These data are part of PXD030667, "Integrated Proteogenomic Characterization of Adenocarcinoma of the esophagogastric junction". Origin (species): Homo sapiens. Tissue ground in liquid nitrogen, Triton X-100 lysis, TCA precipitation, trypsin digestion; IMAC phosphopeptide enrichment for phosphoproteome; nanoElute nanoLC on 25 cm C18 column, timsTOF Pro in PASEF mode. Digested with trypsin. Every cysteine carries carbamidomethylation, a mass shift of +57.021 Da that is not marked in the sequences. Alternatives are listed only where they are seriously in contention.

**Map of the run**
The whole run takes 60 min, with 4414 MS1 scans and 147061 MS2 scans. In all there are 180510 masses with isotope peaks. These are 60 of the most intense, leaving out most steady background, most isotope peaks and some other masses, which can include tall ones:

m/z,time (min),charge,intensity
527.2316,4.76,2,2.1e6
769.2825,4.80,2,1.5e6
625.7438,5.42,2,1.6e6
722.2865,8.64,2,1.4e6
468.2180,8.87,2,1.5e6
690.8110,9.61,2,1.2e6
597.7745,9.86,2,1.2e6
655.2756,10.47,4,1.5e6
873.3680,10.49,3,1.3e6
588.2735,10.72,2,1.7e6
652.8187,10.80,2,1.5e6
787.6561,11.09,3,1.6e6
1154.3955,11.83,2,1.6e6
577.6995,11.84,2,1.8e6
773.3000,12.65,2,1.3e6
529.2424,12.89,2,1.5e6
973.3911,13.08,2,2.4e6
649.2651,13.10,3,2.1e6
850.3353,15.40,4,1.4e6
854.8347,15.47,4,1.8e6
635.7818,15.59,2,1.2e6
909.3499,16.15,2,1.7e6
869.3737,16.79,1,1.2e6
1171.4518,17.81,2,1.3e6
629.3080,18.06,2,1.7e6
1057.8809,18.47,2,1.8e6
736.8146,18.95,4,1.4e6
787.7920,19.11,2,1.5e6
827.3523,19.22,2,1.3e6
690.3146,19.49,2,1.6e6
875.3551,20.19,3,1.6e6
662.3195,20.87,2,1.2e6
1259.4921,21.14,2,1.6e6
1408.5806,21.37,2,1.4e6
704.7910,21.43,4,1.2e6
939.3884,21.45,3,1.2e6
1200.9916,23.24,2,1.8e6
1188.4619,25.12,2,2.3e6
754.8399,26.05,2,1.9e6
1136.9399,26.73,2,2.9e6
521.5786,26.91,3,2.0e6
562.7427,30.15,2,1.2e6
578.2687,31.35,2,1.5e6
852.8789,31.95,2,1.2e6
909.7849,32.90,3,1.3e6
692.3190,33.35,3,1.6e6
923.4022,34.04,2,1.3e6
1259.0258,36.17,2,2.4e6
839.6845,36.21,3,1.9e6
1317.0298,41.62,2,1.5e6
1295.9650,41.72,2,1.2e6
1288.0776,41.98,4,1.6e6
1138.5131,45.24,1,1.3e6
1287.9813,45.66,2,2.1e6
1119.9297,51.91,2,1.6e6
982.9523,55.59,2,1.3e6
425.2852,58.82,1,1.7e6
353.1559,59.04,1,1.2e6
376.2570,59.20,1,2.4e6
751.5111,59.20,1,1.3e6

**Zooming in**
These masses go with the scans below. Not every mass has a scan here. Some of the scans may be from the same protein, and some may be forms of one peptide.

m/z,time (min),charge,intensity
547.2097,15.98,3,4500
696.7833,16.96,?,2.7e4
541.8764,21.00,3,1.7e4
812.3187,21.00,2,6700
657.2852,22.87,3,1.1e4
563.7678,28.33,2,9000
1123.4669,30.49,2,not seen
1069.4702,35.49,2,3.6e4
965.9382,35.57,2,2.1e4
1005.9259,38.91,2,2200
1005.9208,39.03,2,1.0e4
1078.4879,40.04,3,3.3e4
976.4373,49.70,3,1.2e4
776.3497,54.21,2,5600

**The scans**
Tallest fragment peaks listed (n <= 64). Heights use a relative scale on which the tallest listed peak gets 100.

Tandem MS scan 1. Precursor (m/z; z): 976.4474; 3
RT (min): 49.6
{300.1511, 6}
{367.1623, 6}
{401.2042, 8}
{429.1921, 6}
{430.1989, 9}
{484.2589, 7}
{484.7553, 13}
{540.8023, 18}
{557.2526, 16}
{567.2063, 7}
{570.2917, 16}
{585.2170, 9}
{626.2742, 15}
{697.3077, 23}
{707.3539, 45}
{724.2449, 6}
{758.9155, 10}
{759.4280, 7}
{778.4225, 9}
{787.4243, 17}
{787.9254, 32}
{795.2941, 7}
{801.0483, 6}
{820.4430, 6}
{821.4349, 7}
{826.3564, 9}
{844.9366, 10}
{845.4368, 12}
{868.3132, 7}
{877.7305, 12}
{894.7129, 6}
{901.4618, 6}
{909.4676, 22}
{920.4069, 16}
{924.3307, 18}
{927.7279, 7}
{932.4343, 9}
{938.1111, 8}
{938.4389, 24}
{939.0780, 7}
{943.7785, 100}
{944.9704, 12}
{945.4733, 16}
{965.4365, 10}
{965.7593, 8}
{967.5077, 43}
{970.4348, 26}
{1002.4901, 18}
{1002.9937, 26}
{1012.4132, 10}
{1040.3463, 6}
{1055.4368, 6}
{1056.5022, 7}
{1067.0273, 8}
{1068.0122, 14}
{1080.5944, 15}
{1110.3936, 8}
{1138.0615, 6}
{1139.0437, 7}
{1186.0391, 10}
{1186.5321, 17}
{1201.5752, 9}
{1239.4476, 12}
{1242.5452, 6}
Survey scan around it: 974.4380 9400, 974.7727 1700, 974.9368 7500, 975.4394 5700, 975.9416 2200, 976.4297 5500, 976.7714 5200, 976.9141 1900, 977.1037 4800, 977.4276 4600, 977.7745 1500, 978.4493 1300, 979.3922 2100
Peak annotations: 943.7785 [prec-98^3], 707.3539 [y7], 967.5077 [y9], 787.9254 [y15^2 M+1], 970.4348 [prec-18^3], 1002.9937 [y19^2 M+1], 697.3077 [b7-98], 909.4676 [y17^2], 540.8023 [y10^2], 1002.4901 [y19^2], 924.3307 [b8], 787.4243 [y15^2], 1186.5321 [y22^2 M+1], 945.4733 [y18^2 M+1], 557.2526 [b5], 570.2917 [y6], 1080.5944 [y10], 626.2742 [b6-98], 944.9704 [y18^2], 845.4368 [y16^2 M+1], 1239.4476 [b11], 1186.0391 [y22^2], 1012.4132 [b10-98], 758.9155 [y14^2], 844.9366 [y16^2], 778.4225 [y15-18^2], 826.3564 [b8-98], 1067.0273 [y20^2], 1110.3936 [b10], 401.2042 [a4], 795.2941 [b7], 484.2589 [y9^2], 429.1921 [b4], 724.2449 [b6], 367.1623 [internal DGPP], 820.4430 [y8], 300.1511 [b3]
Leading candidate: IGEEQS(+79.97)AEDAEDGPPELLFIHGGHTAK (99%)

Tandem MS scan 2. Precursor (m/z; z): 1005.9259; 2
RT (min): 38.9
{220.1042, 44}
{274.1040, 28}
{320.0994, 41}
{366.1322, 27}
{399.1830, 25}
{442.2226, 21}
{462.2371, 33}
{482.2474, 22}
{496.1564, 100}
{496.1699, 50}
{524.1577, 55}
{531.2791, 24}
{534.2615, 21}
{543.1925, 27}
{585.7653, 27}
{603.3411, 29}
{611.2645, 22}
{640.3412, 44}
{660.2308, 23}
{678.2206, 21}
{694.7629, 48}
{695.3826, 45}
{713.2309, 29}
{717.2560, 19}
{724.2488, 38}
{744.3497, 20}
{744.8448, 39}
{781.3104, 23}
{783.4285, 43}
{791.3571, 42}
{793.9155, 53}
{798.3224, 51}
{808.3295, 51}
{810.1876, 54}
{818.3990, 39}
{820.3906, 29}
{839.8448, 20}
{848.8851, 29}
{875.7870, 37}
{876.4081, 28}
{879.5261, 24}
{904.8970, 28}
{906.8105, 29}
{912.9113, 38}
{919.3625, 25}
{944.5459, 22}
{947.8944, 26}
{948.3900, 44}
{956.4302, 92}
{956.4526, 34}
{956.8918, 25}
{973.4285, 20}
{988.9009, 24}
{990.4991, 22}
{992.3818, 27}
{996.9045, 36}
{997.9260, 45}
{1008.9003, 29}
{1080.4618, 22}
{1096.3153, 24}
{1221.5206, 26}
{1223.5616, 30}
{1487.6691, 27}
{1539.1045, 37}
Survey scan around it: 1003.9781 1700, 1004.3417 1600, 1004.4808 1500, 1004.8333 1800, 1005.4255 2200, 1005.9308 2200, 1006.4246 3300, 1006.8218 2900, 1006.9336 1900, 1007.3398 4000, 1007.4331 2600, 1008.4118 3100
Peak annotations: 524.1577 [b4], 695.3826 [y7], 996.9045 [prec-18^2], 1487.6691 [y15], 660.2308 [b6-18], 678.2206 [b6], 744.3497 [y15^2]
Leading candidate: CS(+79.97)PVPGLSSSPS(+79.97)GSPLHGK (25%); CS(+79.97)PVPGLSSS(+79.97)PSGSPLHGK (15%); CS(+79.97)PVPGLS(+79.97)SSPSGSPLHGK (10%); CS(+79.97)PVPGLSS(+79.97)SPSGSPLHGK (5%); anything else (45%)
These differ only in where the modification sits.

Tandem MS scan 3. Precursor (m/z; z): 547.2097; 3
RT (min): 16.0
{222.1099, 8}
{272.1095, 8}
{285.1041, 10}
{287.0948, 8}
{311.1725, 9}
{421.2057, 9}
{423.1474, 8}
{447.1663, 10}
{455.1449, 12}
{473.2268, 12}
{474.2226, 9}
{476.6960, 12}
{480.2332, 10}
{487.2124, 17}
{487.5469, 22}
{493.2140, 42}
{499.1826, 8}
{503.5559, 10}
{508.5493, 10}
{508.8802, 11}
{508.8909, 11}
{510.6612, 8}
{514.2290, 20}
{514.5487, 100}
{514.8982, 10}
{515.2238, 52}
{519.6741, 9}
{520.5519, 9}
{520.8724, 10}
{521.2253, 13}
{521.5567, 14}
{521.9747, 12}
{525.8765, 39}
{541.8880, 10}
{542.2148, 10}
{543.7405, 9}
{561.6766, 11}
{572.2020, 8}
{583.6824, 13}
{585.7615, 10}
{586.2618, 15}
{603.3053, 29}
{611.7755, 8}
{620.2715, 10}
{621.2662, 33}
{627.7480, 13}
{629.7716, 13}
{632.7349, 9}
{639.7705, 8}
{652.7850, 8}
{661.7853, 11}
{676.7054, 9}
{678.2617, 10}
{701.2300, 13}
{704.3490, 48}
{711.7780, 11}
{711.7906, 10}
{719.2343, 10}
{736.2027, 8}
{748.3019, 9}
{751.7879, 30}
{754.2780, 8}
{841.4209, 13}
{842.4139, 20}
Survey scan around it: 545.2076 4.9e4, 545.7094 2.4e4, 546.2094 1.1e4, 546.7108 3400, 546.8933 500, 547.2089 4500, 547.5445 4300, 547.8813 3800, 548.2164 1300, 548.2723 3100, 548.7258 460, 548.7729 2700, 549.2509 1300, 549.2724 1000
Peak annotations: 514.5487 [prec-98^3], 704.3490 [y6], 525.8765 [prec-64^3], 751.7879 [y12^2], 603.3053 [y5], 841.4209 [y7], 583.6824 [b9^2], 701.2300 [b6-98], 285.1041 [b2], 585.7615 [y10-98^2], 678.2617 [y11^2], 676.7054 [b11^2], 421.2057 [y7^2], 572.2020 [b5-98]
Leading candidate: HM(+15.99)SS(+79.97)MEHTEEGLR (75%); HM(+15.99)S(+79.97)SMEHTEEGLR (20%)
These differ only in where the modification sits.

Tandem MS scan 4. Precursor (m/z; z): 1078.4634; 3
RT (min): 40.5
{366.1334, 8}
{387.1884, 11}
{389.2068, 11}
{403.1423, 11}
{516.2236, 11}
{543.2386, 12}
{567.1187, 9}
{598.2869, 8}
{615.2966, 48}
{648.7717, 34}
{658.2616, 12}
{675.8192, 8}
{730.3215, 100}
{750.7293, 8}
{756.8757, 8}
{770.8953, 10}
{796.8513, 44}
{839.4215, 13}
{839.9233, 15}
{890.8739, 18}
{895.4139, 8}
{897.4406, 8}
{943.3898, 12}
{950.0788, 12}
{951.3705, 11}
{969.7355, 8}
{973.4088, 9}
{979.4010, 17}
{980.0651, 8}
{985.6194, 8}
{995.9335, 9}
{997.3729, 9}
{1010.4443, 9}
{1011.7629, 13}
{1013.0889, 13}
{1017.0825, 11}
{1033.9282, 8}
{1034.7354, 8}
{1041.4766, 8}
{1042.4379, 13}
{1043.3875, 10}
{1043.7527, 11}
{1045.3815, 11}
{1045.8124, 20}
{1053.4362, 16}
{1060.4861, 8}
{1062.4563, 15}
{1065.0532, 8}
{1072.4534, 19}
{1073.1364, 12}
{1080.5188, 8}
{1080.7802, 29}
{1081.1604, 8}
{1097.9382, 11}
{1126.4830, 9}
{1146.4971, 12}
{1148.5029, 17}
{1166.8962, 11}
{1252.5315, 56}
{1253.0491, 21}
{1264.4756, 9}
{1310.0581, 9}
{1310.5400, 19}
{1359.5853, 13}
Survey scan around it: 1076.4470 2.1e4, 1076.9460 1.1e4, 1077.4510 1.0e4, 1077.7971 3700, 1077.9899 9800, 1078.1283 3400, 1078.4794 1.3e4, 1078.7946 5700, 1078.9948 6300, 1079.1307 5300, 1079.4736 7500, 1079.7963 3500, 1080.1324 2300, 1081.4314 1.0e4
Peak annotations: 730.3215 [b7], 1252.5315 [y23^2], 615.2966 [b6], 796.8513 [y14^2], 648.7717 [y11^2], 1045.8124 [prec-98^3], 1072.4534 [prec-18^3], 890.8739 [y16^2], 1062.4563 [y9], 1359.5853 [y25^2], 1146.4971 [y21^2], 387.1884 [b4], 516.2236 [b5], 995.9335 [y18-18^2], 1310.0581 [y24^2]
Leading candidate: ALDSEVDPDPEGDLGMPAQPHS(+79.97)PTGEAQHR (80%); ALDSEVDPDPEGDLGMPAQPHSPT(+79.97)GEAQHR (10%)
These differ only in where the modification sits.

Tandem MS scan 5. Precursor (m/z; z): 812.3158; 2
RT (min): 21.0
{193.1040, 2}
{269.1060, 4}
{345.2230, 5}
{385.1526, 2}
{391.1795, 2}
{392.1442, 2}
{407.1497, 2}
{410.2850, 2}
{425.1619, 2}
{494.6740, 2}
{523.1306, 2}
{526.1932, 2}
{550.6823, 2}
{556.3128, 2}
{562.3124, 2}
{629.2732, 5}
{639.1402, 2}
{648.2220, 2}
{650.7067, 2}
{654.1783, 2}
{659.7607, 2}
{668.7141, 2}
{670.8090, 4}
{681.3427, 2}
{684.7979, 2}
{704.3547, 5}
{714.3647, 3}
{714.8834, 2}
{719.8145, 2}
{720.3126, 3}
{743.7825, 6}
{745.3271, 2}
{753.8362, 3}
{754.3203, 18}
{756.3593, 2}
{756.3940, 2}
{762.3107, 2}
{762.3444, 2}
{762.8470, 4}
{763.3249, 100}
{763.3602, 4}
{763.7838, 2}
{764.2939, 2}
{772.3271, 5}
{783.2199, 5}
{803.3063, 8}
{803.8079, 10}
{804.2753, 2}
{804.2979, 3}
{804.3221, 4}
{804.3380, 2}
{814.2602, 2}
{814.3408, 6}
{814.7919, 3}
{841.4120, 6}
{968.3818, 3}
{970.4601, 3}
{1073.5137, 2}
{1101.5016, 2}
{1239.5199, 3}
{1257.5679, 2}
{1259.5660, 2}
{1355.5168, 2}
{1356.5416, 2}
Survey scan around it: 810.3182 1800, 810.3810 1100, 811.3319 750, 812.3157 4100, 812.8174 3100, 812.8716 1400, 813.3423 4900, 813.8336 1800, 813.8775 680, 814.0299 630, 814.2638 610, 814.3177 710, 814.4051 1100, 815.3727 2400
Peak annotations: 763.3249 [prec-98^2], 803.8079 [prec-17^2], 803.3063 [prec-18^2], 743.7825 [y12^2], 841.4120 [y7], 629.2732 [y11-98^2], 345.2230 [y3], 704.3547 [y6], 783.2199 [b6], 269.1060 [b2], 970.4601 [y8], 523.1306 [b4], 1355.5168 [y11], 1101.5016 [y9], 654.1783 [b5], 425.1619 [b4-98], 668.7141 [b11^2], 1257.5679 [y11-98]
Leading candidate: HMSS(+79.97)MEHTEEGLR (55%); HMS(+79.97)SMEHTEEGLR (45%)
These differ only in where the modification sits.

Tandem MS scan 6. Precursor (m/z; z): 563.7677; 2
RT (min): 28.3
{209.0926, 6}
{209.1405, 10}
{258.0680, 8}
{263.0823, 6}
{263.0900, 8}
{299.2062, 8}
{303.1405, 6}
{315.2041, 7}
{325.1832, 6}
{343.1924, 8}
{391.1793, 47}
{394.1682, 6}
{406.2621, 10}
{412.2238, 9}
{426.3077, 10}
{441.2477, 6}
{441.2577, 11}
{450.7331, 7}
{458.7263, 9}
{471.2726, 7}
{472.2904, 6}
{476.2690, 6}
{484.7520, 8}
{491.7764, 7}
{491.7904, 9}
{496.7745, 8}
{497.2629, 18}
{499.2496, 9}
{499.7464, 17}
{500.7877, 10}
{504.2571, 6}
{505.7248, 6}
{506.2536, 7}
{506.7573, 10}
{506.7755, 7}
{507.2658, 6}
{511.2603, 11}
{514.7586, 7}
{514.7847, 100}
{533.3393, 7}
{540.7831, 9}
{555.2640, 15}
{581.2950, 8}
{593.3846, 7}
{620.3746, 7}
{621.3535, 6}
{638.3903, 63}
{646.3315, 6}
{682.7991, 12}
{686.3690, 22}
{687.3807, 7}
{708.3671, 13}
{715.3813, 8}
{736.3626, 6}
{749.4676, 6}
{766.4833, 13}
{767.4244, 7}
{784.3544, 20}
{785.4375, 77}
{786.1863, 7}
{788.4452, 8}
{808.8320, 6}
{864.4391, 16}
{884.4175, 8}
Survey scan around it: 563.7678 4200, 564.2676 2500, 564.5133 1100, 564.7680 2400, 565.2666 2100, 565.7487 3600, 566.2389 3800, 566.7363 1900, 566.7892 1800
Peak annotations: 514.7847 [prec-98^2], 785.4375 [y7-98], 638.3903 [b6-98], 391.1793 [y3], 686.3690 [y6-98], 784.3544 [y6], 497.2629 [y8-18^2], 864.4391 [b7], 555.2640 [prec-17^2], 708.3671 [a6], 766.4833 [b7-98], 441.2577 [b8-98^2], 412.2238 [b4-98], 263.0900 [y2], 343.1924 [b3], 506.2536 [y8^2], 315.2041 [a3], 504.2571 [y4], 325.1832 [b3-18], 394.1682 [internal S(+79.97)LI], 303.1405 [b5-18^2], 736.3626 [b6]
Leading candidate: DKVS(+79.97)LIKDE (99%)

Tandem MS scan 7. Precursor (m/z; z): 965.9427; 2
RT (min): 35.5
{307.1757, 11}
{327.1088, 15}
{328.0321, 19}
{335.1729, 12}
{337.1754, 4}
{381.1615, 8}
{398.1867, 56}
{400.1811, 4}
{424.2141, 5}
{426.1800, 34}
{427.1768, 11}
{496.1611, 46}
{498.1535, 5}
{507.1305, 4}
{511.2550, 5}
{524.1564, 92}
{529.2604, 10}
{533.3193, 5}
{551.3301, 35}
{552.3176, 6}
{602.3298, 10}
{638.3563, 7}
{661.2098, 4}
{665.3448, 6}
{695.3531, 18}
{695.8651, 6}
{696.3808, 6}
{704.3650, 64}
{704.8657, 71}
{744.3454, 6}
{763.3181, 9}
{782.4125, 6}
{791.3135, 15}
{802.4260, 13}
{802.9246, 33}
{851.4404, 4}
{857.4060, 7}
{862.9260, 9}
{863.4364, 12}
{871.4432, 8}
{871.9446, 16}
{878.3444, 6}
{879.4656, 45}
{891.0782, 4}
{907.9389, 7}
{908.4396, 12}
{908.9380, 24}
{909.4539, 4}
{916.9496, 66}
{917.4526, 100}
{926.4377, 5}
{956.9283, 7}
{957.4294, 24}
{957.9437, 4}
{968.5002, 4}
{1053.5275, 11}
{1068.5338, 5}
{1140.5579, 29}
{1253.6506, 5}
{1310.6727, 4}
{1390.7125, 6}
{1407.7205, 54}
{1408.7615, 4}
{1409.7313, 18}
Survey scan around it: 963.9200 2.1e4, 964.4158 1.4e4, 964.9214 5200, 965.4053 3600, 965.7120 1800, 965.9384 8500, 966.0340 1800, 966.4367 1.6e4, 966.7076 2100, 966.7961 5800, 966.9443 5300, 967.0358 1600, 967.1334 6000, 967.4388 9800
Peak annotations: 917.4526 [prec-98^2 M+1], 524.1564 [b4], 704.8657 [y15^2 M+1], 916.9496 [prec-98^2], 704.3650 [y15^2], 1407.7205 [y15], 496.1611 [a4], 879.4656 [y9], 551.3301 [y5], 426.1800 [b4-98], 1140.5579 [y12], 957.4294 [prec-17^2], 328.0321 [b2], 695.3531 [y15-18^2], 791.3135 [b7], 327.1088 [b3-98], 802.4260 [y17^2], 1053.5275 [y11], 529.2604 [internal PGLSSS], 763.3181 [a7], 956.9283 [prec-18^2], 638.3563 [y6], 782.4125 [y8], 1390.7125 [y15-17], 878.3444 [b8], 1253.6506 [y13], 1310.6727 [y14]
Leading candidate: CS(+79.97)PVPGLSSSPSGSPLHGK (99%)

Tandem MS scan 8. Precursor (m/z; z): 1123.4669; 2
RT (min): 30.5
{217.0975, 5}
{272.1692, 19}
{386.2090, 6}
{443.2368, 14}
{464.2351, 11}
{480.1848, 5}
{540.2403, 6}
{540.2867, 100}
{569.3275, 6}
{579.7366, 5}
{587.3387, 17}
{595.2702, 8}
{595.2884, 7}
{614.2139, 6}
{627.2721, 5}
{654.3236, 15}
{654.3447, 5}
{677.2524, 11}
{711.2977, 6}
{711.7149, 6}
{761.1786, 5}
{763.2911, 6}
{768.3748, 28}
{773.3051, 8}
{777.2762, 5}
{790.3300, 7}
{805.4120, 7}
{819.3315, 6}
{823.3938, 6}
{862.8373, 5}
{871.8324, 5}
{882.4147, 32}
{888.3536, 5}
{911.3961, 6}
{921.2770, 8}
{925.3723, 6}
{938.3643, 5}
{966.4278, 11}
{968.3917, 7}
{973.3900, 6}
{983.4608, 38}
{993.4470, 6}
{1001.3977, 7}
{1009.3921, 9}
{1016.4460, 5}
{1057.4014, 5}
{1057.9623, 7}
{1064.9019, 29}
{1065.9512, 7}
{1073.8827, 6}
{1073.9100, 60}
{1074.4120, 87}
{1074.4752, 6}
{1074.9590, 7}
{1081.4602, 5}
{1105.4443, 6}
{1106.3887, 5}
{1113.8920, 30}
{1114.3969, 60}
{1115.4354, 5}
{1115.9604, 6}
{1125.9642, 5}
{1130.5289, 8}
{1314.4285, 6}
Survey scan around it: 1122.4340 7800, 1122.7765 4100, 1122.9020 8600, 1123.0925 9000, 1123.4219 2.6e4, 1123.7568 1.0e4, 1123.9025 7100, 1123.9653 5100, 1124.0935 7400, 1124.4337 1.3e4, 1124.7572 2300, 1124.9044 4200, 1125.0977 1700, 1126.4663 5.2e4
Peak annotations: 540.2867 [y5], 983.4608 [y9], 882.4147 [y8], 768.3748 [y7], 272.1692 [y2], 654.3236 [y6], 443.2368 [y4], 966.4278 [y9-17], 1130.5289 [y10], 790.3300 [b7-98], 1001.3977 [y17-17^2], 386.2090 [y3], 1074.4752 [prec-98^2], 540.2403 [b5-18], 627.2721 [b6-98]
Leading candidate: LNSQDS(+79.97)YNNFTNNNPGNPR (60%); LNS(+79.97)QDSYNNFTNNNPGNPR (35%)
These differ only in where the modification sits.

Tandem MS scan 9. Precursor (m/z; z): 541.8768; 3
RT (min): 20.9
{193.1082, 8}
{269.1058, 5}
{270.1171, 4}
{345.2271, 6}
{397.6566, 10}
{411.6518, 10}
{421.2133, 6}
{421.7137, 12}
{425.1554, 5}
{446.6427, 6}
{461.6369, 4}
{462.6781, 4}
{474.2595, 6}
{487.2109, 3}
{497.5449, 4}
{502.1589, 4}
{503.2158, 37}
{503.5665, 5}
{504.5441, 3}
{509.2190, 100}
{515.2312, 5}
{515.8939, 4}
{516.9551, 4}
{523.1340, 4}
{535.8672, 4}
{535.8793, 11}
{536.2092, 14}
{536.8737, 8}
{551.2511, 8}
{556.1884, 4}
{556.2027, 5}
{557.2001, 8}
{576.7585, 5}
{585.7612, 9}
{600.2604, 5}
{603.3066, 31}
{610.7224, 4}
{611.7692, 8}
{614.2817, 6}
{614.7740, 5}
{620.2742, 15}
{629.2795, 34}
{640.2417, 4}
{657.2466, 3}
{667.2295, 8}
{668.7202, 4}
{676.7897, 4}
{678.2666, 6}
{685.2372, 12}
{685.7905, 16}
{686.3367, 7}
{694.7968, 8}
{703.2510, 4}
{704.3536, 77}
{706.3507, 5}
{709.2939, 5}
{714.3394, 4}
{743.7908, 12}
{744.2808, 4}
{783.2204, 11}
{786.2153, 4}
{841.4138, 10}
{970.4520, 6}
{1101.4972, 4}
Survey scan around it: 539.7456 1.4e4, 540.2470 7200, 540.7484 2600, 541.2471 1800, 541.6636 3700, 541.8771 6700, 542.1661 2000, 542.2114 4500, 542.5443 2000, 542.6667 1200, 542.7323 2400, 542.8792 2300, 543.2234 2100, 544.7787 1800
Peak annotations: 509.2190 [prec-98^3], 704.3536 [y6], 629.2795 [y11-98^2], 603.3066 [y5], 536.2092 [prec-17^3], 743.7908 [y12^2], 685.2372 [b6-98], 535.8793 [prec-18^3], 783.2204 [b6], 841.4138 [y7], 411.6518 [b7-98^2], 585.7612 [y10-98^2], 694.7968 [y12-98^2], 551.2511 [y9^2], 686.3367 [y6-18], 678.2666 [y11^2], 345.2271 [y3], 474.2595 [y4], 970.4520 [y8], 421.2133 [y7^2], 556.2027 [b5-98], 269.1058 [b2], 425.1554 [b4-98], 1101.4972 [y9], 668.7202 [b11^2], 502.1589 [b8-18^2], 523.1340 [b4]
Leading candidate: HMSS(+79.97)MEHTEEGLR (80%); HMS(+79.97)SMEHTEEGLR (20%)
These differ only in where the modification sits.

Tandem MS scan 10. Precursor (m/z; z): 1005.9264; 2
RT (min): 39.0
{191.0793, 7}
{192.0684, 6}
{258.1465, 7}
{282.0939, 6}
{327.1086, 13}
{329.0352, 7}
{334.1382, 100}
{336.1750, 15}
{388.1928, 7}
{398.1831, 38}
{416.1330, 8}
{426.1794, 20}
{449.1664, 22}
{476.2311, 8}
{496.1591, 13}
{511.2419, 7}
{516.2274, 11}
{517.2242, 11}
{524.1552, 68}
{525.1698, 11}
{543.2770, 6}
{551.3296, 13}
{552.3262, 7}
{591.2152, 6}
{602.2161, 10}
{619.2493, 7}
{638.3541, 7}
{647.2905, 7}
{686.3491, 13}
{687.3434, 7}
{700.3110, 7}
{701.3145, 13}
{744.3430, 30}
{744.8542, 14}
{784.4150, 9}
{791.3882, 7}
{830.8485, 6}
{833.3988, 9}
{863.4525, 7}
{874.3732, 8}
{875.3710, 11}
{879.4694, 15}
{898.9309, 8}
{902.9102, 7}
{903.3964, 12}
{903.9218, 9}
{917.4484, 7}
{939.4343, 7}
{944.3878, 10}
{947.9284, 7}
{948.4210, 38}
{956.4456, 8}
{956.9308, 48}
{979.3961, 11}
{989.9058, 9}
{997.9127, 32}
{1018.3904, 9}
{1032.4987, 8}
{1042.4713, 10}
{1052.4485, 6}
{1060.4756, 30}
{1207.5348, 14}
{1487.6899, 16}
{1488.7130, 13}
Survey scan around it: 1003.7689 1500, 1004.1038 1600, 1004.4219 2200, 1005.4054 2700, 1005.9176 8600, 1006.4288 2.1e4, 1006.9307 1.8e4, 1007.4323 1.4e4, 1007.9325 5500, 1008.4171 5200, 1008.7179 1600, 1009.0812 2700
Peak annotations: 524.1552 [b4], 956.9308 [prec-98^2], 744.3430 [y15^2], 426.1794 [b4-98], 1487.6899 [y15], 879.4694 [y9], 327.1086 [b3-98], 496.1591 [a4], 551.3296 [y5], 833.3988 [y17-18^2], 638.3541 [y6], 258.1465 [internal GLS]
Leading candidate: CS(+79.97)PVPGLSSS(+79.97)PSGSPLHGK (40%); CS(+79.97)PVPGLS(+79.97)SSPSGSPLHGK (25%); CS(+79.97)PVPGLSS(+79.97)SPSGSPLHGK (20%)
These differ only in where the modification sits.

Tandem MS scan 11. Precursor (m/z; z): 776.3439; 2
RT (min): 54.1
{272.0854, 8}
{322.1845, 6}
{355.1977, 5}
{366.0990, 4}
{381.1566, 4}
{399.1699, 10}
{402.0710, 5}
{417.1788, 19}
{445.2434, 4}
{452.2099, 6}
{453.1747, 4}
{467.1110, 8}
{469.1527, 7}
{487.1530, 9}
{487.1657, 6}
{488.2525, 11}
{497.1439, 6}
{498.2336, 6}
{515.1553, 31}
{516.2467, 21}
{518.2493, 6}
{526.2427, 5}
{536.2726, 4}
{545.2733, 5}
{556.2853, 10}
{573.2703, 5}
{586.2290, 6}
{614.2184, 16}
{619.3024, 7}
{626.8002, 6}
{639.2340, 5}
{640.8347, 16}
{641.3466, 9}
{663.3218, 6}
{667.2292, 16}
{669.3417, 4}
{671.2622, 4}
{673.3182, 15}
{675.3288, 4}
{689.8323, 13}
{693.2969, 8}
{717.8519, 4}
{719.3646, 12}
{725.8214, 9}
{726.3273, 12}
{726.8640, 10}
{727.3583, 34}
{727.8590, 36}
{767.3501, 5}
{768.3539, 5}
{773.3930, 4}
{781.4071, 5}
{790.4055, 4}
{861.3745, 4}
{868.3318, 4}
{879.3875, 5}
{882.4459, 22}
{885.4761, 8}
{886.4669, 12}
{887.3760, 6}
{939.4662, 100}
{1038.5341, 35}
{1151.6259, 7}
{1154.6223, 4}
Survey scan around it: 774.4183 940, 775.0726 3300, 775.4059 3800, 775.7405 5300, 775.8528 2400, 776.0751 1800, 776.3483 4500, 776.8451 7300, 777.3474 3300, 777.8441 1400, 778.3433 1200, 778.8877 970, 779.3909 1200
Peak annotations: 727.8590 [prec-98^2 M+1], 727.3583 [prec-98^2], 667.2292 [b6], 673.3182 [y5], 885.4761 [y7], 767.3501 [prec-18^2], 526.2427 [y4], 639.2340 [a6], 879.3875 [b8], 781.4071 [b8-98], 366.0990 [b3], 861.3745 [b8-18]
Leading candidate: T(+79.97)PSSDVLVFDYTK (35%); TPSS(+79.97)DVLVFDYTK (30%); TPS(+79.97)SDVLVFDYTK (20%)
These differ only in where the modification sits.

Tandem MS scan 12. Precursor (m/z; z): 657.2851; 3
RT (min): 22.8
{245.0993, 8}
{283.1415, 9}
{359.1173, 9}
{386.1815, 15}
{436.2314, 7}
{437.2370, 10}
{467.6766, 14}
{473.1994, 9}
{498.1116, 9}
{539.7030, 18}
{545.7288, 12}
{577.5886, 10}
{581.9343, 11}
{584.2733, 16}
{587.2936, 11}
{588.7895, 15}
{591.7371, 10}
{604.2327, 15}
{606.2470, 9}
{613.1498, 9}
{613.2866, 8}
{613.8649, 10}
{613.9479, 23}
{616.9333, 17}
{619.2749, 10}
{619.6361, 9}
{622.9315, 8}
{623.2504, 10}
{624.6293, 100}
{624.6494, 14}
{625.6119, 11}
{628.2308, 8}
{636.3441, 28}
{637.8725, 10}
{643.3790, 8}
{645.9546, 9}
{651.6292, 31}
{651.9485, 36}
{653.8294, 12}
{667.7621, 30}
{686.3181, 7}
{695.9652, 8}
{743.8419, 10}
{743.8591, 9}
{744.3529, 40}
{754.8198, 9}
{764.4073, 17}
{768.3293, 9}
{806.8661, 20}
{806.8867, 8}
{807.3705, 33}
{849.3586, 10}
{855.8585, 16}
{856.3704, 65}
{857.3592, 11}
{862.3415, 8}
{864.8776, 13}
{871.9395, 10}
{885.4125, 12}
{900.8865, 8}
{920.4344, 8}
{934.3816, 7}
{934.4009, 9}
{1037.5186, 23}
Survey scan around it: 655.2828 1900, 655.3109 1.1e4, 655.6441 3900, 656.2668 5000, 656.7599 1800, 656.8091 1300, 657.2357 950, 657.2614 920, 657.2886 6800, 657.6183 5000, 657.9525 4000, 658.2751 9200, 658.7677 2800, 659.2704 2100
Peak annotations: 624.6293 [prec-98^3], 667.7621 [b12^2], 636.3441 [y5], 539.7030 [b10^2], 764.4073 [y6], 855.8585 [y15^2], 386.1815 [b4-98], 467.6766 [b8^2], 587.2936 [y10^2], 743.8591 [y13^2], 806.8867 [y15-98^2], 686.3181 [y12-18^2], 436.2314 [y3]
Leading candidate: MKGS(+79.97)PSEHGSQQSIFNR (90%); MKGSPS(+79.97)EHGSQQSIFNR (10%)
These differ only in where the modification sits.

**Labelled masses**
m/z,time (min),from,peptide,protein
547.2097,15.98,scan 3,HM(+15.99)SS(+79.97)MEHTEEGLR (site uncertain),BCAS3
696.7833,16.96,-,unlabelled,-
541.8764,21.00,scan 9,HMSS(+79.97)MEHTEEGLR (site uncertain),BCAS3
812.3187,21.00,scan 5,HMSS(+79.97)MEHTEEGLR (site uncertain),BCAS3
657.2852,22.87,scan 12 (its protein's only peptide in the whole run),MKGS(+79.97)PSEHGSQQSIFNR (site uncertain),CAPN13 (rests on one peptide)
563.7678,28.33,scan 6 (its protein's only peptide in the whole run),DKVS(+79.97)LIKDE,STXBP3 (rests on one peptide)
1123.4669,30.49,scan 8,LNSQDS(+79.97)YNNFTNNNPGNPR (site uncertain),BCAS3
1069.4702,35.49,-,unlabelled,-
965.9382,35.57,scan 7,CS(+79.97)PVPGLSSSPSGSPLHGK,BCAS3
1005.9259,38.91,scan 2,CS(+79.97)PVPGLSSSPS(+79.97)GSPLHGK (only a guess),"BCAS3, if the peptide is right"
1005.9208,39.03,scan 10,CS(+79.97)PVPGLSSS(+79.97)PSGSPLHGK (site uncertain),BCAS3
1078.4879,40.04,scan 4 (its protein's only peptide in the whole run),ALDSEVDPDPEGDLGMPAQPHS(+79.97)PTGEAQHR (site uncertain),SIGIRR (rests on one peptide)
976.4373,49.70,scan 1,IGEEQS(+79.97)AEDAEDGPPELLFIHGGHTAK,RBBP7
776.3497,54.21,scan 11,T(+79.97)PSSDVLVFDYTK (site uncertain),RBBP7 (or a close relative)

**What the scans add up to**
- Scans 1 and 11: 2 peptides of Histone-binding protein RBBP7 (RBBP7, Q16576). These scans cover residues 143-155 and 349-375 of its 425 residues. 1 of the peptides could also come from a close relative.
- Scans 3, 5, 7, 8, 9 and 10: 3 peptides of BCAS3 microtubule associated cell migration factor (BCAS3, Q9H6U6). These scans cover residues 479-516 and 847-859 of its 928 residues. Scan 2 may belong here too.